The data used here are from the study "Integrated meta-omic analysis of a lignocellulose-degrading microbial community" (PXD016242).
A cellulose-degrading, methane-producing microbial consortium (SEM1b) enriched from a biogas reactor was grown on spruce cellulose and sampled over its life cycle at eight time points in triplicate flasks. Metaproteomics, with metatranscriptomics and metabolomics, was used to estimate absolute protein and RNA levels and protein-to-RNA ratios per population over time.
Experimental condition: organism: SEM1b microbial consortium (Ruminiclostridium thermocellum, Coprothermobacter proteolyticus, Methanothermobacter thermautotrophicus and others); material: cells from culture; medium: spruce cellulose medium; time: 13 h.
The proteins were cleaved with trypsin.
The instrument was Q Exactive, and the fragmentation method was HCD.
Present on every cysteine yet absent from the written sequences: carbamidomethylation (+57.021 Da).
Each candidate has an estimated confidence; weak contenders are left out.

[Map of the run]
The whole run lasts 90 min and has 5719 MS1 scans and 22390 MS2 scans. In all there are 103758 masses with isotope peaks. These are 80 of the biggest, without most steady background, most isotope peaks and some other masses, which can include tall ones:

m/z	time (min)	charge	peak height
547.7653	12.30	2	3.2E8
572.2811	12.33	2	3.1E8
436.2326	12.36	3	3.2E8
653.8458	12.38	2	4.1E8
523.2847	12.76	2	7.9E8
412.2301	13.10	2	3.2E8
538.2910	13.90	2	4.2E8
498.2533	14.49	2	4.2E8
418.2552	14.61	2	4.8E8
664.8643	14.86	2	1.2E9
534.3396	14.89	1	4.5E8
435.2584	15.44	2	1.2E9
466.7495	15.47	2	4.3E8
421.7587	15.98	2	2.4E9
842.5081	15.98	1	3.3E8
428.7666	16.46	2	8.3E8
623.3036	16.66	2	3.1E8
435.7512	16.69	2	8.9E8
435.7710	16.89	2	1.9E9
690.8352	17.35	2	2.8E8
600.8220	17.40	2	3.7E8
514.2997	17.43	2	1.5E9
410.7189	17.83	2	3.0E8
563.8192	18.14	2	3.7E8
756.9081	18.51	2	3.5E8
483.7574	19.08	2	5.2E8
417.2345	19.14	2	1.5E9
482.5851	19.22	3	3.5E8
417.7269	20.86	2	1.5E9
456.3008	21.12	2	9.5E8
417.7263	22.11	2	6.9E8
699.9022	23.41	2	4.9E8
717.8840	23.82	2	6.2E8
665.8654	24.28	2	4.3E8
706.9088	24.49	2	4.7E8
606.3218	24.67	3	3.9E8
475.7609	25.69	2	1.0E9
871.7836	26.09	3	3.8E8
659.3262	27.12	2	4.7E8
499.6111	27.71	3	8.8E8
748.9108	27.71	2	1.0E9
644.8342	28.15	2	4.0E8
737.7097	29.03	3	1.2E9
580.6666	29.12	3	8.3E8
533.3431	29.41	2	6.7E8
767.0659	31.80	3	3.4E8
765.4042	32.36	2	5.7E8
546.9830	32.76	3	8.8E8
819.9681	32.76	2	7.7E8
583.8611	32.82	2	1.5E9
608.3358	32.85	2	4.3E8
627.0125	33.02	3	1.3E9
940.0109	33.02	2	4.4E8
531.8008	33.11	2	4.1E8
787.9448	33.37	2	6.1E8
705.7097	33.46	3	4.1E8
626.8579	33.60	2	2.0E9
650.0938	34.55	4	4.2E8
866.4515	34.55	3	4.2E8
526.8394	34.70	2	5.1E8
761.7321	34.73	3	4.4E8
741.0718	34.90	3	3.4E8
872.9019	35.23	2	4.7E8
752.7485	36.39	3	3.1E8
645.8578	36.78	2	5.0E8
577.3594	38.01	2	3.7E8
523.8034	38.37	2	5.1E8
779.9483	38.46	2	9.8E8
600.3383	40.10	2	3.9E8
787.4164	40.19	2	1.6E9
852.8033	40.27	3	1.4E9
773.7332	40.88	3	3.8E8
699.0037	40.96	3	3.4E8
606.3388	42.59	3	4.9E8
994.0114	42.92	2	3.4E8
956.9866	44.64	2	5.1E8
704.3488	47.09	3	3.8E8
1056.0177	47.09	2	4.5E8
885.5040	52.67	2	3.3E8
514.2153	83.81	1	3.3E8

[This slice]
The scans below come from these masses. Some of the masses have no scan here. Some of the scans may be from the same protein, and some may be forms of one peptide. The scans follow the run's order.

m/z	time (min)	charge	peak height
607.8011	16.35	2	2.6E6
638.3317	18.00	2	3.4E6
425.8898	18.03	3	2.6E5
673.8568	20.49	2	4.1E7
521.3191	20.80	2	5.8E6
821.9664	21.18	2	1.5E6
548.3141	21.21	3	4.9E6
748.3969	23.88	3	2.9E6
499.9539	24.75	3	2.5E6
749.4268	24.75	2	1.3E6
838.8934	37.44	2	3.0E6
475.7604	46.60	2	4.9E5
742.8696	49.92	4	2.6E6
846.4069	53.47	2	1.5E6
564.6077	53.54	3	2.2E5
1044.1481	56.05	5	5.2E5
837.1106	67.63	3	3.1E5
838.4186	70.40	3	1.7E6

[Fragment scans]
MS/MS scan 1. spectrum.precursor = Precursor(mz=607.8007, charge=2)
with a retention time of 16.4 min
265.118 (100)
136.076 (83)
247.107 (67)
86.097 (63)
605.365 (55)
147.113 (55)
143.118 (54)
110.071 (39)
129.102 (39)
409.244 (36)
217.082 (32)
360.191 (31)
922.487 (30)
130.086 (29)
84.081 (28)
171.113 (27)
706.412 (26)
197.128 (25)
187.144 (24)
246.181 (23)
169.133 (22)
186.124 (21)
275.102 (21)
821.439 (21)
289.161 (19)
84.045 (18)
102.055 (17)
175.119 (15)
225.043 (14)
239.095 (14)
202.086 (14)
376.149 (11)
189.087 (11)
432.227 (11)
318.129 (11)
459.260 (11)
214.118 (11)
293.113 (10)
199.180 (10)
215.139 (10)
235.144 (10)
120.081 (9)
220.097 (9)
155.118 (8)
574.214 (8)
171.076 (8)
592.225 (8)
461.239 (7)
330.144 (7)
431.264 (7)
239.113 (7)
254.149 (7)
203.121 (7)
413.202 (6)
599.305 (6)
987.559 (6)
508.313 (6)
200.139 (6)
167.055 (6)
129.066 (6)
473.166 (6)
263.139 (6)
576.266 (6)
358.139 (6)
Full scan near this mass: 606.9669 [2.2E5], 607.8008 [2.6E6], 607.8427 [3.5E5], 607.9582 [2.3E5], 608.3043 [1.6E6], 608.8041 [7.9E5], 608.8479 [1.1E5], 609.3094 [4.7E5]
Fragment assignments: y1 +K at 147.113 | y2 +V at 246.181 | y3 +Y at 409.244 | y4 +V at 508.313 | y5 +P at 605.365 | y6 +T at 706.412 | y7 +D at 821.439 | y8 +T at 922.487 | b2 +EY at 293.113 | y1-H2O at 129.102 | y1-NH3 at 130.086 | b2-H2O at 275.102 | b3-H2O at 376.149 | b5-H2O at 592.225 | a1 at 102.055 | a2 at 265.118 | internal PV-CO at 169.133 | internal TD-CO at 189.087 | internal PV at 197.128 | internal TD at 217.082 | internal VY-CO at 235.144 | internal VY at 263.139 | internal TDT at 318.129 | internal PVY at 360.191 | internal DTPV at 413.202 | internal PVYV at 459.260 | internal TPVY at 461.239 | imm. E-H2O at 84.045 | imm. K-NH3 at 84.081 | imm. Y at 136.076
Suggested sequence: EYTDTPVYVK
Est. probability: 99%
Protein: Acetyl-CoA acetyltransferase (MTH_793, O26884, Methanothermobacter thermautotrophicus)

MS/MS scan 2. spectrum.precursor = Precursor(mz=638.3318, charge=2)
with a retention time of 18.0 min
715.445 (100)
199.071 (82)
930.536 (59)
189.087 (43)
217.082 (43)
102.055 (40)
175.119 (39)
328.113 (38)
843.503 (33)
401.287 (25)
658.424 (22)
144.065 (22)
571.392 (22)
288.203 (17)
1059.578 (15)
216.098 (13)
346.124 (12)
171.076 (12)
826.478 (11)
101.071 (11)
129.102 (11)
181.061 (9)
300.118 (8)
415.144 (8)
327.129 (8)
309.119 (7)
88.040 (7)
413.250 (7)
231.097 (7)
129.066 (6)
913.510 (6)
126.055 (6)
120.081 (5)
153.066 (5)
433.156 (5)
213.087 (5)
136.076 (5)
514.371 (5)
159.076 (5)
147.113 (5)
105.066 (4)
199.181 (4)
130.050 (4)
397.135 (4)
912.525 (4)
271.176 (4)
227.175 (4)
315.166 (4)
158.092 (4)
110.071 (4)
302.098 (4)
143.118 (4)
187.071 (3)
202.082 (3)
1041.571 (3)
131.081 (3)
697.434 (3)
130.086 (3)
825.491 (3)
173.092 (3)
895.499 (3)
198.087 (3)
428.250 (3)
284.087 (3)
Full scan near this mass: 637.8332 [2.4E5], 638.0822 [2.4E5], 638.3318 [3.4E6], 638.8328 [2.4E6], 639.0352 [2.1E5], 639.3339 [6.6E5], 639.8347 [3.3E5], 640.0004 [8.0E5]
Fragment assignments: y1 +R at 175.119 | y2 +I at 288.203 | y3 +I at 401.287 | y4 +I at 514.371 | y5 +G at 571.392 | y6 +S at 658.424 | y7 +G at 715.445 | y8 +Q at 843.503 | y9 +S at 930.536 | y10 +E at 1059.578 | b2 +DT at 217.082 | b3 +E at 346.124 | b4 +S at 433.156 | y1-NH3 at 158.092 | y2-NH3 at 271.176 | y7-H2O at 697.434 | y8-H2O at 825.491 | y8-NH3 at 826.478 | y8-H2O^2+ at 413.250 | y9-H2O at 912.525 | y9-NH3 at 913.510 | y10-H2O at 1041.571 | b2-H2O at 199.071 | b3-H2O at 328.113 | b4-H2O at 415.144 | a1 at 88.040 | a2 at 189.087 | internal SQ-H2O at 198.087 | internal II-CO at 199.181 | internal GSG at 202.082 | internal TE-H2O at 213.087 | internal SQ at 216.098 | internal II at 227.175 | internal TE at 231.097 | internal GSGI at 315.166 | imm. Q at 101.071 | imm. E at 102.055
Suggested sequence: DTESQGSGIIIR
Est. probability: 99%
Protein: Peptidase S1 and S6 chymotrypsin/Hap (Cthe_1286, A3DEY9, Acetivibrio thermocellus)

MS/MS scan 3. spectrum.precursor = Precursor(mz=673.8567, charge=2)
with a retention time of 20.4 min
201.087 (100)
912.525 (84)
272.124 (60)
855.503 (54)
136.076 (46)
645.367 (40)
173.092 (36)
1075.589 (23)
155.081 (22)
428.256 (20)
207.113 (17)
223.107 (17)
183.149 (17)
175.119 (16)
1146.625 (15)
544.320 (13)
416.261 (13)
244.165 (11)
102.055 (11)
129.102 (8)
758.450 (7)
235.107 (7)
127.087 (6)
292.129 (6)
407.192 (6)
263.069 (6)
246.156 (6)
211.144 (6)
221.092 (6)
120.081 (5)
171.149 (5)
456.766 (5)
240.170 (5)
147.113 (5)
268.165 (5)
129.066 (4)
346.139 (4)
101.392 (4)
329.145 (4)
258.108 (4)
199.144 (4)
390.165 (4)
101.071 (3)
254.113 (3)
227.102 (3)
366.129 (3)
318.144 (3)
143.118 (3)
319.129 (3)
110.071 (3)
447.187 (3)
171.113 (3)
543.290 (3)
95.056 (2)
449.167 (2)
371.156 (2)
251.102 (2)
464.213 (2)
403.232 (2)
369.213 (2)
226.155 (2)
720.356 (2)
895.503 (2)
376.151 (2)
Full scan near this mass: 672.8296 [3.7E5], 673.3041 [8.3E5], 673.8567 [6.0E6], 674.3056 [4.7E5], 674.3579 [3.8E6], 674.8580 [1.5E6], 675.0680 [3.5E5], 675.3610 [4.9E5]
Fragment assignments: nothing assigned
Suggested sequence: no confident match

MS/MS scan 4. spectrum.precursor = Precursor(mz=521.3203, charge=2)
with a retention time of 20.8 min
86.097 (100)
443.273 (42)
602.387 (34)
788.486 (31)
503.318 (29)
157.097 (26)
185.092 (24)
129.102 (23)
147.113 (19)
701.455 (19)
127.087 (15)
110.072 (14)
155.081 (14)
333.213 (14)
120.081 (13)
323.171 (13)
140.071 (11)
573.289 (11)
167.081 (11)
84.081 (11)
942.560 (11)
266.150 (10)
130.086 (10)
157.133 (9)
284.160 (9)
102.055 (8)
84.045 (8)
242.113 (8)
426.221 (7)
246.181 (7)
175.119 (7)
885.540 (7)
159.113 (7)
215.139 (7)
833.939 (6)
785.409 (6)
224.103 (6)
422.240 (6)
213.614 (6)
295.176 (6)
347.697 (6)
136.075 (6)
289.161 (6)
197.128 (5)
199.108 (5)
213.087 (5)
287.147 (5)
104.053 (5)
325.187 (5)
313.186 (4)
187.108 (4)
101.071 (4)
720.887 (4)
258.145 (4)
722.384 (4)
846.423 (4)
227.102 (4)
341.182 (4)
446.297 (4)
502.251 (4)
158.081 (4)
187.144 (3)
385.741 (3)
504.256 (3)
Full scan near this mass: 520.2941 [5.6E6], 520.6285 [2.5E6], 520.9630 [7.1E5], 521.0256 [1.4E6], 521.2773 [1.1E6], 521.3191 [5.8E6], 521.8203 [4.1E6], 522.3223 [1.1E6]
Fragment assignments: y1 +K at 147.113 | y2 +V at 246.181 | y3 +S at 333.213 | y4 +I at 446.297 | y5 +G at 503.318 | y6 +V at 602.387 | y7 +V at 701.455 | y8 +S at 788.486 | y9 +P at 885.540 | y9^2+ at 443.273 | y10 +G at 942.560 | b2 +VG at 157.097 | b4 +PS at 341.182 | y1-NH3 at 130.086 | y8-H2O^2+ at 385.741 | b4-H2O at 323.171 | b5-H2O at 422.240 | a2 at 129.102 | a4 at 313.186 | internal GP-CO at 127.087 | internal GP at 155.081 | internal SV-CO at 159.113 | internal PS-H2O at 167.081 | internal PS at 185.092 | internal SV at 187.108 | internal GPS-H2O at 224.103 | internal GPS at 242.113 | internal GIS at 258.145 | internal PSV-H2O at 266.150 | internal PSV at 284.160 | imm. K-NH3 at 84.081 | imm. L/I at 86.097
Suggested sequence: VGPSVVGISVK
Est. probability: 99%
Protein: Peptidase S1 and S6 chymotrypsin/Hap (Cthe_1286, A3DEY9, Acetivibrio thermocellus)

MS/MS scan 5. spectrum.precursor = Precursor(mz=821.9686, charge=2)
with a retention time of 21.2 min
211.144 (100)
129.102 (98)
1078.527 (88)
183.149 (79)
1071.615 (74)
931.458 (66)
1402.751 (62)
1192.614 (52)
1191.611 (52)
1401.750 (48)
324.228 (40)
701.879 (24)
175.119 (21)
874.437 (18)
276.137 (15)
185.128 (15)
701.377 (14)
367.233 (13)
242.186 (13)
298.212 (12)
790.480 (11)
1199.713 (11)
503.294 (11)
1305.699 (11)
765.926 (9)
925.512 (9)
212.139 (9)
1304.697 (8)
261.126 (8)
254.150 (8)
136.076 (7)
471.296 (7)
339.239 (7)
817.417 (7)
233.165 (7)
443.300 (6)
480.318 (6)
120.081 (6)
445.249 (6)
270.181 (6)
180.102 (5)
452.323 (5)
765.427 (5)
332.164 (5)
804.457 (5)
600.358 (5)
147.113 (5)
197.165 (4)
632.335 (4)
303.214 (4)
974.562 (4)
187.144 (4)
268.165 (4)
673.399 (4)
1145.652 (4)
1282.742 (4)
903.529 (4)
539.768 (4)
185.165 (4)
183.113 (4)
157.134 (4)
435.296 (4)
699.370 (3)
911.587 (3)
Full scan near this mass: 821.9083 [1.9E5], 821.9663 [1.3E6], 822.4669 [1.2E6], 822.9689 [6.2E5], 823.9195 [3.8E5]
Fragment assignments: y1 +R at 175.119 | y4 +SQL at 503.294 | y5 +E at 632.335 | y7 +GQ at 817.417 | y8 +G at 874.437 | y9 +G at 931.458 | y10 +F at 1078.527 | y10^2+ at 539.768 | y11 +I at 1191.611 | y12 +I at 1304.697 | y13 +P at 1401.750 | y13^2+ at 701.377 | y14^2+ +K at 765.427 | b2 +LK at 242.186 | b3 +P at 339.239 | b4 +I at 452.323 | b4-NH3 at 435.296 | internal PII at 324.228 | internal PIIF at 471.296 | imm. F at 120.081 | y13^2+ iso1 at 701.879 | y14^2+ iso1 at 765.926 | y11 iso1 at 1192.614 | y12 iso1 at 1305.699 | y13 iso1 at 1402.751
Suggested sequence: LKPIIFGGGQESQLR
Est. probability: 99%
Protein: cysteine desulfurase (Cthe_1064, A3DEB7, Acetivibrio thermocellus)

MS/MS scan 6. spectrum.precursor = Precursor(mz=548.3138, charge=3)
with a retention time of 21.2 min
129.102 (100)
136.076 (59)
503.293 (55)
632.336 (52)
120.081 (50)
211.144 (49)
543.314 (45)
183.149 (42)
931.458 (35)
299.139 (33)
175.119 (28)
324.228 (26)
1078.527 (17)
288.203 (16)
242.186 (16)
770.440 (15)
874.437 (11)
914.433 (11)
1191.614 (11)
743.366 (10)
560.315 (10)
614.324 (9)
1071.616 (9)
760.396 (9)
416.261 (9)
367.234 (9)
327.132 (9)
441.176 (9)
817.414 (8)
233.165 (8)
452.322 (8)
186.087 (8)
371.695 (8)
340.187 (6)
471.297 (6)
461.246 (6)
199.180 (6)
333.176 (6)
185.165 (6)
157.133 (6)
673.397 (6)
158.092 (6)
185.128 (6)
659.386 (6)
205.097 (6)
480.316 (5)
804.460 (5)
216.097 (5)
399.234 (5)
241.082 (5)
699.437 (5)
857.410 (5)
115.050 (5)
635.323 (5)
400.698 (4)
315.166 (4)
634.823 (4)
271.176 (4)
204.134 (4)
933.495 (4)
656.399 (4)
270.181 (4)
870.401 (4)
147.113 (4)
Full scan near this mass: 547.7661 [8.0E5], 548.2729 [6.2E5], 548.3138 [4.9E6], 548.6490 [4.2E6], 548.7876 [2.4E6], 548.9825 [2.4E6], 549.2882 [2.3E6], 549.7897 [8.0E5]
The same neutral mass as scan 5, at another charge and at about the same time. Recurring here: that scan's y1, y4, y5, y7, y8, y9, y10 and y11.
Fragment assignments: y1 +R at 175.119 | y2 +L at 288.203 | y3 +Q at 416.261 | y4 +S at 503.293 | y5 +E at 632.336 | y6 +Q at 760.396 | y7 +G at 817.414 | y8 +G at 874.437 | y9 +G at 931.458 | y10 +F at 1078.527 | y11 +I at 1191.614 | b2 +LK at 242.186 | b4 +PI at 452.322 | y1-NH3 at 158.092 | y2-NH3 at 271.176 | y3-NH3 at 399.234 | y5-H2O at 614.324 | y6-NH3 at 743.366 | y6-H2O^2+ at 371.695 | y7-NH3^2+ at 400.698 | y8-NH3 at 857.410 | y9-NH3 at 914.433 | internal GG at 115.050 | internal PI-CO at 183.149 | internal GQ at 186.087 | internal FG at 205.097 | internal PI at 211.144 | internal SQ at 216.097 | internal PII at 324.228 | internal PIIF at 471.297 | imm. F at 120.081
Suggested sequence: LKPIIFGGGQESQLR
Est. probability: 99%
Protein: cysteine desulfurase (Cthe_1064, A3DEB7, Acetivibrio thermocellus)

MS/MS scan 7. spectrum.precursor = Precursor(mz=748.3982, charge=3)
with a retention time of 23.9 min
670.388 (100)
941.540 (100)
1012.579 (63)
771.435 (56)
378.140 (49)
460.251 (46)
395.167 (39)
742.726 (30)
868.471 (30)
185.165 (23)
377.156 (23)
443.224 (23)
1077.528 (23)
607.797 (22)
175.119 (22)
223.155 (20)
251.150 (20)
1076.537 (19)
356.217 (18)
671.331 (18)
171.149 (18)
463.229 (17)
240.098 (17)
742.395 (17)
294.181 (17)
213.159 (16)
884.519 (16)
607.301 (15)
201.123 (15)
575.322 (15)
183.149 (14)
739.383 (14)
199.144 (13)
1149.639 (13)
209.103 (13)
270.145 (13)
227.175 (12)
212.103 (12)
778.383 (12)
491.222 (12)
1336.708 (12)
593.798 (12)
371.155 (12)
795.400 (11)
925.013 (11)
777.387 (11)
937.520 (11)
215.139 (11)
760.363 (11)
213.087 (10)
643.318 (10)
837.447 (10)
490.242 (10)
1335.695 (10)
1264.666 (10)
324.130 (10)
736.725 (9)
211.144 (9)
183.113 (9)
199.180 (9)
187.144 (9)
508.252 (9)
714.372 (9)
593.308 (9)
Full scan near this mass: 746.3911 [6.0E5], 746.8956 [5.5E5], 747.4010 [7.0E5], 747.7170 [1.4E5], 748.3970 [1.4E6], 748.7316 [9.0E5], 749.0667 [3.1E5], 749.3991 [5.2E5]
Fragment assignments: y1 +R at 175.119 | y4 +PST at 460.251 | y6 +PI at 670.388 | y7 +T at 771.435 | y8 +L at 884.519 | y9 +G at 941.540 | y10 +A at 1012.579 | y11 +H at 1149.639 | y11^2+ at 575.322 | y12 +D at 1264.666 | y13 +A at 1335.695 | y17^2+ at 868.471 | y18^2+ +I at 925.013 | b3 +QEH at 395.167 | b4 +I at 508.252 | b7 +SSL at 795.400 | y4-NH3 at 443.224 | b2-H2O at 240.098 | b3-H2O at 377.156 | b3-NH3 at 378.140 | b4-H2O at 490.242 | b4-NH3 at 491.222 | b7-H2O at 777.387 | b10-H2O at 1076.537 | b10-NH3 at 1077.528 | b11-H2O^2+ at 607.301 | b11-NH3^2+ at 607.797 | b12-NH3^2+ at 643.318 | b13-H2O^2+ at 671.331 | p-H2O^3+ at 742.395 | p-NH3^3+ at 742.726 | internal IS-H2O at 183.113 | internal PI-CO at 183.149 | internal LT-CO at 187.144 | internal LI-CO at 199.180 | internal IS at 201.123 | internal HA at 209.103 | internal PI at 211.144 | internal LT at 215.139 | internal HI-CO at 223.155 | internal LI at 227.175 | internal HI at 251.150 | internal ADH at 324.130 | y13 iso1 at 1336.708
Suggested sequence: QEHISSLIADHAGLTPIPSTR
Est. probability: 99%
Protein: Acetyl-CoA acetyltransferase (MTH_793, O26884, Methanothermobacter thermautotrophicus)

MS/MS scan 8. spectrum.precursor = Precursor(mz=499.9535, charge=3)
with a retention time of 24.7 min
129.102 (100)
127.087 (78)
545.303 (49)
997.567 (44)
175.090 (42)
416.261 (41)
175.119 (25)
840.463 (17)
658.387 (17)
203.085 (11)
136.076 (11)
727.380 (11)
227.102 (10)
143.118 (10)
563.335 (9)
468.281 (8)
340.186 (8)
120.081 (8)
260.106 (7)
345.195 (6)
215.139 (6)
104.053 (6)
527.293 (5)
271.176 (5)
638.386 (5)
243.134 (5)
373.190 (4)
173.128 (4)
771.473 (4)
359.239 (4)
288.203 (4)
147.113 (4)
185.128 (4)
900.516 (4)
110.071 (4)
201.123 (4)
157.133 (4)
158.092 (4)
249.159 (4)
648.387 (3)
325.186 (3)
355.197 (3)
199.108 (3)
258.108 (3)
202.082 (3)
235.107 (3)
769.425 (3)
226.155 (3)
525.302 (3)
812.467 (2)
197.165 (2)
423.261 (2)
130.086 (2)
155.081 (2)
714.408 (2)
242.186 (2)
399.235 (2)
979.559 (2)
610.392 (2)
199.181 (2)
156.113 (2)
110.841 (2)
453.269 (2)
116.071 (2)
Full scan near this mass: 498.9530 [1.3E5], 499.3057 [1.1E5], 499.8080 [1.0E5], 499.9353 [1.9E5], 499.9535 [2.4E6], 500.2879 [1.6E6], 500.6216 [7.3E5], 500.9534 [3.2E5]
Fragment assignments: y1 +R at 175.119 | y2 +I at 288.203 | y3 +A at 359.239 | y4 +G at 416.261 | y5 +E at 545.303 | y6 +I at 658.387 | y7 +I at 771.473 | y8 +E at 900.516 | y9 +P at 997.567 | y10^2+ +K at 563.335 | y12^2+ +GI at 648.387 | b2 +AM at 203.085 | b3 +G at 260.106 | b4 +I at 373.190 | b7 +KPE at 727.380 | b8 +I at 840.463 | y1-NH3 at 158.092 | y2-NH3 at 271.176 | y4-NH3 at 399.235 | y5-H2O at 527.293 | y9-H2O at 979.559 | a2 at 175.090 | a4 at 345.195 | a8 at 812.467 | internal AI-CO at 157.133 | internal AI at 185.128 | internal PE-CO at 199.108 | internal EI-CO at 215.139 | internal KP at 226.155 | internal PE at 227.102 | internal IK at 242.186 | internal EI at 243.134 | internal EGA at 258.108 | internal PEI at 340.186 | internal KPE at 355.197 | internal PEII at 453.269 | internal IKPE at 468.281 | imm. M at 104.053
Suggested sequence: AMGIKPEIIEGAIR
Est. probability: 99%
Protein: cysteine desulfurase (Cthe_1064, A3DEB7, Acetivibrio thermocellus)

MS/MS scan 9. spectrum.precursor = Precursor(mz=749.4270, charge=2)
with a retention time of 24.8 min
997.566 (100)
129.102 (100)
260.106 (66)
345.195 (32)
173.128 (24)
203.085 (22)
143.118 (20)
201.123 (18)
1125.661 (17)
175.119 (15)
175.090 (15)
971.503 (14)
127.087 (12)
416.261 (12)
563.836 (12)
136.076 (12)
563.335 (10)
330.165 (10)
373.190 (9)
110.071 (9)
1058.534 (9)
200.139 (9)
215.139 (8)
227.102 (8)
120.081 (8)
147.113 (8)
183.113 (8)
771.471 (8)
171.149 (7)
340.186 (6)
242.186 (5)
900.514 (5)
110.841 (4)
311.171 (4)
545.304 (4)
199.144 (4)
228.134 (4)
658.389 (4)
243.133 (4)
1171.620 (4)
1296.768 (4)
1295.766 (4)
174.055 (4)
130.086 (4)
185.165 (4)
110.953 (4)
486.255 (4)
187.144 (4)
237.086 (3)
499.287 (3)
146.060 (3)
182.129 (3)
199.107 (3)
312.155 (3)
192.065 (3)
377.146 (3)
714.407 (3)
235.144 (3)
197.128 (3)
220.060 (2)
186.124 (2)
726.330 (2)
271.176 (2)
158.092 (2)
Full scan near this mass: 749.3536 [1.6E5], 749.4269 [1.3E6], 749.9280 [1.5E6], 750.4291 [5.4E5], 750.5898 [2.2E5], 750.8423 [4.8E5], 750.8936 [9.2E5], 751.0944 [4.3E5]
The same neutral mass as scan 8, in a different charge state and at about the same time. Recurring here: that scan's y1, y4, y5, y6, y7, y8, y9 and y10^2+.
Fragment assignments: y1 +R at 175.119 | y4 +GAI at 416.261 | y5 +E at 545.304 | y6 +I at 658.389 | y7 +I at 771.471 | y8 +E at 900.514 | y9 +P at 997.566 | y9^2+ at 499.287 | y10 +K at 1125.661 | y10^2+ at 563.335 | y12 +GI at 1295.766 | b2 +AM at 203.085 | b3 +G at 260.106 | b4 +I at 373.190 | y1-NH3 at 158.092 | y2-NH3 at 271.176 | a2 at 175.090 | a4 at 345.195 | internal PE-CO at 199.107 | internal EI-CO at 215.139 | internal PE at 227.102 | internal IK at 242.186 | internal EI at 243.133 | internal PEI at 340.186 | y10^2+ iso1 at 563.836 | y12 iso1 at 1296.768
Suggested sequence: AMGIKPEIIEGAIR
Est. probability: 99%
Protein: cysteine desulfurase (Cthe_1064, A3DEB7, Acetivibrio thermocellus)

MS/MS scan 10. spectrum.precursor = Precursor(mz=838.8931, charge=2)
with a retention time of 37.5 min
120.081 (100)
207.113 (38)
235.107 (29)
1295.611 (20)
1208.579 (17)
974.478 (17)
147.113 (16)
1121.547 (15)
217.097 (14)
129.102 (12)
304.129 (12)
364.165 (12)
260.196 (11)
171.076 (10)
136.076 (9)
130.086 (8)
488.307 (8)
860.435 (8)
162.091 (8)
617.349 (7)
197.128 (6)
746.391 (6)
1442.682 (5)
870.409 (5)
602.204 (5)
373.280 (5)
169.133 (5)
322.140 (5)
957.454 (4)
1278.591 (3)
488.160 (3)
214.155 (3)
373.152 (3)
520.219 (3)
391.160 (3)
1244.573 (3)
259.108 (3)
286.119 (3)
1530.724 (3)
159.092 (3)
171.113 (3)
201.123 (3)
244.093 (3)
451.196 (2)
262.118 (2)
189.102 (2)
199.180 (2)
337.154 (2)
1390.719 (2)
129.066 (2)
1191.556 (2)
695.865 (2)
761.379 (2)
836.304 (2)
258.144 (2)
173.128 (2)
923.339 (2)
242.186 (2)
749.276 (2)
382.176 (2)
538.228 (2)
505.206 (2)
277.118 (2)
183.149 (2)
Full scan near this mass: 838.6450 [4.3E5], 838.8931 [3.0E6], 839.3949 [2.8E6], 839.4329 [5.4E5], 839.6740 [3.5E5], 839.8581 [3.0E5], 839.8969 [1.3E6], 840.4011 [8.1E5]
Fragment assignments: y1 +K at 147.113 | y2 +I at 260.196 | y3 +I at 373.280 | y4 +D at 488.307 | y5 +E at 617.349 | y6 +E at 746.391 | y7 +N at 860.435 | y8 +N at 974.478 | y9 +F at 1121.547 | y10 +S at 1208.579 | y11 +S at 1295.611 | y12 +F at 1442.682 | b2 +FS at 235.107 | b3 +F at 382.176 | y1-H2O at 129.102 | y1-NH3 at 130.086 | y2-H2O at 242.186 | y8-NH3 at 957.454 | y10-NH3 at 1191.556 | y11-NH3 at 1278.591 | b2-H2O at 217.097 | b3-H2O at 364.165 | b4-H2O at 451.196 | b5-H2O at 538.228 | a2 at 207.113 | internal NE at 244.093 | internal FN at 262.118 | internal SFS-H2O at 304.129 | internal SFS at 322.140 | internal NEED at 488.160 | internal FNNE at 505.206 | imm. F at 120.081
Suggested sequence: FSFSSFNNEEDIIK
Est. probability: 99%
Protein: cysteine desulfurase (Cthe_1064, A3DEB7, Acetivibrio thermocellus)

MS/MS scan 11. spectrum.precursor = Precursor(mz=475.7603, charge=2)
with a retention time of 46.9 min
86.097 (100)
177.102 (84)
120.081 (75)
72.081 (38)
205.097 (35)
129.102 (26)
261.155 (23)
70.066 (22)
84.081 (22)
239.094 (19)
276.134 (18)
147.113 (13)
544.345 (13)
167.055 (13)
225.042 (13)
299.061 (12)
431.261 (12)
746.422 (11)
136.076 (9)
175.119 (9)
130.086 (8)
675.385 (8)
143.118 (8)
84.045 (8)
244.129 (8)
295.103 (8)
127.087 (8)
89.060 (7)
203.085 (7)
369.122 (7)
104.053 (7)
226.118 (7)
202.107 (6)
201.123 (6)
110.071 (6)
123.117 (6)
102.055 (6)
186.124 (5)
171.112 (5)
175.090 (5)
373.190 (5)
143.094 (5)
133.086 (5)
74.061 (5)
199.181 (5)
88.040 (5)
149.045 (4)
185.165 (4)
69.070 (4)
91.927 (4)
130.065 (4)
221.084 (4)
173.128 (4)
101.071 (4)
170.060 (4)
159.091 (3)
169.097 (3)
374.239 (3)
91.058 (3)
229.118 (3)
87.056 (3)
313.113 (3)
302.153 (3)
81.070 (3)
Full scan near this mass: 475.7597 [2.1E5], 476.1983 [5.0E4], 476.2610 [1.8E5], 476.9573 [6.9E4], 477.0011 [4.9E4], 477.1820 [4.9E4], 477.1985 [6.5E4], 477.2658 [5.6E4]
Fragment assignments: nothing assigned
Suggested sequence: no confident match

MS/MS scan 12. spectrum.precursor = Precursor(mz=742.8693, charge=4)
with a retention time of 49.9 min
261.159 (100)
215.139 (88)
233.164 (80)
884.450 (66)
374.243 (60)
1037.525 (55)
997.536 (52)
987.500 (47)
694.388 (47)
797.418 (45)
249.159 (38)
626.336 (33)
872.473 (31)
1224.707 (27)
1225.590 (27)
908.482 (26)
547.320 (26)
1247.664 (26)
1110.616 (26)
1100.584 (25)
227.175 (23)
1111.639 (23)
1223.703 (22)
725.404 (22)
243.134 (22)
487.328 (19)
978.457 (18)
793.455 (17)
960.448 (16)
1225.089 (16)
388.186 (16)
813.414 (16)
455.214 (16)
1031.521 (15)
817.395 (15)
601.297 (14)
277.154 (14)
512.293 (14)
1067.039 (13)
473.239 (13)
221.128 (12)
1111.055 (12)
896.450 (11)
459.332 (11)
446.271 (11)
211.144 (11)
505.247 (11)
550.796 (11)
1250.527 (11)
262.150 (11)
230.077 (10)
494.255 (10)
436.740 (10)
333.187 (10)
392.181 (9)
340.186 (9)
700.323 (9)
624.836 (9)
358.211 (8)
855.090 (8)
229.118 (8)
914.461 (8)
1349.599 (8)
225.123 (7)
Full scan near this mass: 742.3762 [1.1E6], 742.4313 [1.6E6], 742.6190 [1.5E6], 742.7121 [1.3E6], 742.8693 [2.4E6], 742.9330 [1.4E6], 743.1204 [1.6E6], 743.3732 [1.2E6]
Fragment assignments: y2 +SR at 262.150 | y4 +HI at 512.293 | y5 +N at 626.336 | y6 +V at 725.404 | y7 +F at 872.473 | y7^2+ at 436.740 | y8 +D at 987.500 | y8^2+ at 494.255 | y9 +I at 1100.584 | y9^2+ at 550.796 | y17^2+ at 1031.521 | y18^2+ +A at 1067.039 | y21^2+ +DNS at 1225.089 | b2 +EI at 243.134 | y3-NH3 at 358.211 | b2-H2O at 225.123 | b3-H2O at 388.186 | a2 at 215.139 | internal YLD at 392.181 | y21^2+ iso1 at 1225.590
Suggested sequence: EIYLDNSATTRPYDEVIDFVNHISR selected as M+1
Est. probability: 90%
Protein: cysteine desulfurase (Cthe_1064, A3DEB7, Acetivibrio thermocellus)

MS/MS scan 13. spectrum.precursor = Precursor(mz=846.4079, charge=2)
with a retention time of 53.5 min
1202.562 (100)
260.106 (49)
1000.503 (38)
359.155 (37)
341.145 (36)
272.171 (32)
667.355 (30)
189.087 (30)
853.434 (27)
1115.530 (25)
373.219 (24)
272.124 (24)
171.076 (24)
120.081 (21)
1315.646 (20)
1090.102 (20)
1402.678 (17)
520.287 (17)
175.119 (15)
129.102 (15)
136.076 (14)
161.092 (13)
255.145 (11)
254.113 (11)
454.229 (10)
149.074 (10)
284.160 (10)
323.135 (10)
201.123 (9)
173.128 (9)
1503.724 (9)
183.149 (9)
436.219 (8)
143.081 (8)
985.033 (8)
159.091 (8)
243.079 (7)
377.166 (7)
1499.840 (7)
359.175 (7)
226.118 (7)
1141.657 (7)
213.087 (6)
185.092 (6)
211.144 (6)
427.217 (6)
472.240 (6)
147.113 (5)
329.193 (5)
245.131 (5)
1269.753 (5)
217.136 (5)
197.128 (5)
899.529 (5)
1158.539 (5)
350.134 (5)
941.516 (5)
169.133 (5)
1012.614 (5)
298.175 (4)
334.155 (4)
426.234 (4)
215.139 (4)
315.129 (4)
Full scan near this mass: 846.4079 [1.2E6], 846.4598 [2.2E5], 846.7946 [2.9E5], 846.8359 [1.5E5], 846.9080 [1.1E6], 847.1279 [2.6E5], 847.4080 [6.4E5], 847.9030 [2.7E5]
Fragment assignments: y1 +R at 175.119 | y2 +P at 272.171 | y3 +T at 373.219 | y4 +F at 520.287 | y5 +F at 667.355 | y6 +W at 853.434 | y7 +F at 1000.503 | y8 +D at 1115.530 | y9 +S at 1202.562 | y10 +I at 1315.646 | y11 +S at 1402.678 | y12 +T at 1503.724 | b2 +ST at 189.087 | b4 +TS at 377.166 | y2-NH3 at 255.145 | b2-H2O at 171.076 | b3-H2O at 272.124 | b4-H2O at 359.155 | b5-H2O at 472.240 | a2 at 161.092 | internal SI-CO at 173.128 | internal SI at 201.123 | internal FW at 334.155 | internal SDF at 350.134 | imm. F at 120.081 | imm. W at 159.091
Suggested sequence: STTSISDFWFFTPR
Est. probability: 99%
Protein: Peptidase S1 and S6 chymotrypsin/Hap (Cthe_1286, A3DEY9, Acetivibrio thermocellus)

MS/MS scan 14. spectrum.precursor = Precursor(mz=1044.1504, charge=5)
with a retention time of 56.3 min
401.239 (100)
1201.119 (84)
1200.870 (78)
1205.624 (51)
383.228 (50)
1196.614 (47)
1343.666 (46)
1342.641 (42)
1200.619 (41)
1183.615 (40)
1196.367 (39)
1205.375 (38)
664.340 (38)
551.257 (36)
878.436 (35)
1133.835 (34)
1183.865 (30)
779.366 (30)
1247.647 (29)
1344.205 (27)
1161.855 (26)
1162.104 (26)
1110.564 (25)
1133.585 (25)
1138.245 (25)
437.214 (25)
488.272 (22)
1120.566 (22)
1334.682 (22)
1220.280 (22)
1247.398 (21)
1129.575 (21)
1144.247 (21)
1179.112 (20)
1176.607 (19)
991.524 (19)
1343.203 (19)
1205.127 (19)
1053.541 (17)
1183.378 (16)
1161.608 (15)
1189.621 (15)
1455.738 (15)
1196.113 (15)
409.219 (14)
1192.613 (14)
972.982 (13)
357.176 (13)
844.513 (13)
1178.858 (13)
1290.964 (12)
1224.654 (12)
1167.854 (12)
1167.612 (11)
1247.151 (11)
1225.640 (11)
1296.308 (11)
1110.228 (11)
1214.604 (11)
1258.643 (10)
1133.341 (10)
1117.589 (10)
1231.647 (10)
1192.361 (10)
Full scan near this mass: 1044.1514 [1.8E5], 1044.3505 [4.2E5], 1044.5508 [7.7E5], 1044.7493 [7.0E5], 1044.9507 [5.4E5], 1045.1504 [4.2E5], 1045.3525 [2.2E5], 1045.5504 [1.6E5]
Fragment assignments: nothing assigned
Suggested sequence: no peptide assigned

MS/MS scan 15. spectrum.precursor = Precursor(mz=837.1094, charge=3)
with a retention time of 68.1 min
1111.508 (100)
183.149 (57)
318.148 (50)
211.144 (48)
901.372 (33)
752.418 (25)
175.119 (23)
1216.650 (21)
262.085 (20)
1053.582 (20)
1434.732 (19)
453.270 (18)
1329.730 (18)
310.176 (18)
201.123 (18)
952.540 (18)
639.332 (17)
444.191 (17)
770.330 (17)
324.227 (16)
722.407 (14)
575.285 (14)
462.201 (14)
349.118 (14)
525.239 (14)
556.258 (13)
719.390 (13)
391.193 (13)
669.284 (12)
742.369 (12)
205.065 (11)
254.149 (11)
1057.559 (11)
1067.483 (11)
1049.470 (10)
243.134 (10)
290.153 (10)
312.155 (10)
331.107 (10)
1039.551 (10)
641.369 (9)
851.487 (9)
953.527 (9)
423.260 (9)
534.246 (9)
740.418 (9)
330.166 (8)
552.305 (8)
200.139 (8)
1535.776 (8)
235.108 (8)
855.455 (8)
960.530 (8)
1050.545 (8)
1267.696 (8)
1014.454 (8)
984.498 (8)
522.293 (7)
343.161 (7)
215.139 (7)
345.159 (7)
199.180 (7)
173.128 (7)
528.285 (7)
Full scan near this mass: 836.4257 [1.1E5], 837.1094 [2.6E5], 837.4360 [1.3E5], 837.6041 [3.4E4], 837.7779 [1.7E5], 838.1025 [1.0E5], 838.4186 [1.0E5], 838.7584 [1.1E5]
Fragment assignments: y2 +YK at 310.176 | y3 +I at 423.260 | y4 +E at 552.305 | y5 +S at 639.332 | y6 +L at 752.418 | y7 +V at 851.487 | y8 +T at 952.540 | y9 +T at 1053.582 | y10 +Y at 1216.650 | y11 +L at 1329.730 | b2 +M[Oxidation]N at 262.085 | b3 +S at 349.118 | b4 +L at 462.201 | b5 +I at 575.285 | b10 at 1067.483 | b3-H2O at 331.107 | b4-H2O at 444.191 | b10-H2O at 1049.470 | internal LSE-H2O at 312.155 | internal LSE at 330.166
Suggested sequence: M[Oxidation]NSLISFGNSILYTTVLSEIYK
Est. probability: 90%
Protein: CRISPR-associated endonuclease Cas1 (cas1, A3DHS0, Acetivibrio thermocellus)

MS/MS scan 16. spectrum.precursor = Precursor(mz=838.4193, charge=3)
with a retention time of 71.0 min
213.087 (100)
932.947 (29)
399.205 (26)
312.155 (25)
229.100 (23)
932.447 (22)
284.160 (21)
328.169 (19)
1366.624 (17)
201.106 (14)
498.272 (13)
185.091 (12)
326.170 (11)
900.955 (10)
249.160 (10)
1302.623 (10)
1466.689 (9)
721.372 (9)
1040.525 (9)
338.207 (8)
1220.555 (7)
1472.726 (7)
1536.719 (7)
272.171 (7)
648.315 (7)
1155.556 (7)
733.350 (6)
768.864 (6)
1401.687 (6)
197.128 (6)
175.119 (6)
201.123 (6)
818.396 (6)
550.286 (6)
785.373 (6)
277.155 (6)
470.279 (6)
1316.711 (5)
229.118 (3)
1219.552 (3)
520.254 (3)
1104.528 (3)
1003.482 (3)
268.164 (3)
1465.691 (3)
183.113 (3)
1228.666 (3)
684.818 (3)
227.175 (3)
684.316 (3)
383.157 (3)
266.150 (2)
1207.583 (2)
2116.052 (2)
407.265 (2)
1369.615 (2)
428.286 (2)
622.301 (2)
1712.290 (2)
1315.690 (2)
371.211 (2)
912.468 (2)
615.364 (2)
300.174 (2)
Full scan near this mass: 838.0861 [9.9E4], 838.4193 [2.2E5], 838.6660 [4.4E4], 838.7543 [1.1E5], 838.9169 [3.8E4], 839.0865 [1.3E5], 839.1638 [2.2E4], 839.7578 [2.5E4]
Fragment assignments: nothing assigned
Suggested sequence: unidentified

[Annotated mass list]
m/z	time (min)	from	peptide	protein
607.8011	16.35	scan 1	EYTDTPVYVK	MTH_793
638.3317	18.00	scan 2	DTESQGSGIIIR	Peptidase S1 and S6 chymotrypsin/Hap (A3DEY9)
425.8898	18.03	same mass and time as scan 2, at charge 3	DTESQGSGIIIR	Peptidase S1 and S6 chymotrypsin/Hap (A3DEY9)
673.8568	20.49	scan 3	no label	-
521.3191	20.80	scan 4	VGPSVVGISVK	Peptidase S1 and S6 chymotrypsin/Hap (A3DEY9)
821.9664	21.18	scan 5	LKPIIFGGGQESQLR	cysteine desulfurase (A3DEB7)
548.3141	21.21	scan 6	LKPIIFGGGQESQLR	cysteine desulfurase (A3DEB7)
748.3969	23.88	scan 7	QEHISSLIADHAGLTPIPSTR	MTH_793
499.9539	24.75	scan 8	AMGIKPEIIEGAIR	cysteine desulfurase (A3DEB7)
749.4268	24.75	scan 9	AMGIKPEIIEGAIR	cysteine desulfurase (A3DEB7)
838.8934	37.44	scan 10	FSFSSFNNEEDIIK	cysteine desulfurase (A3DEB7)
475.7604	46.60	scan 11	no label	-
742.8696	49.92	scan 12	EIYLDNSATTRPYDEVIDFVNHISR selected as M+1	cysteine desulfurase (A3DEB7)
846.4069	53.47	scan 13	STTSISDFWFFTPR	Peptidase S1 and S6 chymotrypsin/Hap (A3DEY9)
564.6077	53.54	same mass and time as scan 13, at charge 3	STTSISDFWFFTPR	Peptidase S1 and S6 chymotrypsin/Hap (A3DEY9)
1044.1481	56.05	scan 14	no label	-
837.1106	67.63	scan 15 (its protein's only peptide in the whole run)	M[Oxidation]NSLISFGNSILYTTVLSEIYK	cas1 (rests on one peptide)
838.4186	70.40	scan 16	no label	-

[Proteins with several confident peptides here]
- Scans 1 and 7: 2 peptides of Acetyl-CoA acetyltransferase (MTH_793, O26884, Methanothermobacter thermautotrophicus). These scans cover residues 60-80 and 226-235 of its 383 residues.
- Scans 2, 4 and 13: 3 peptides of Peptidase S1 and S6 chymotrypsin/Hap (Cthe_1286, A3DEY9, Acetivibrio thermocellus). These scans cover residues 196-232 of its 509 residues.
- Scans 5, 6, 8, 9, 10 and 12: 4 peptides of cysteine desulfurase (Cthe_1064, A3DEB7, Acetivibrio thermocellus). These scans cover residues 4-28, 223-237 and 340-367 of its 387 residues.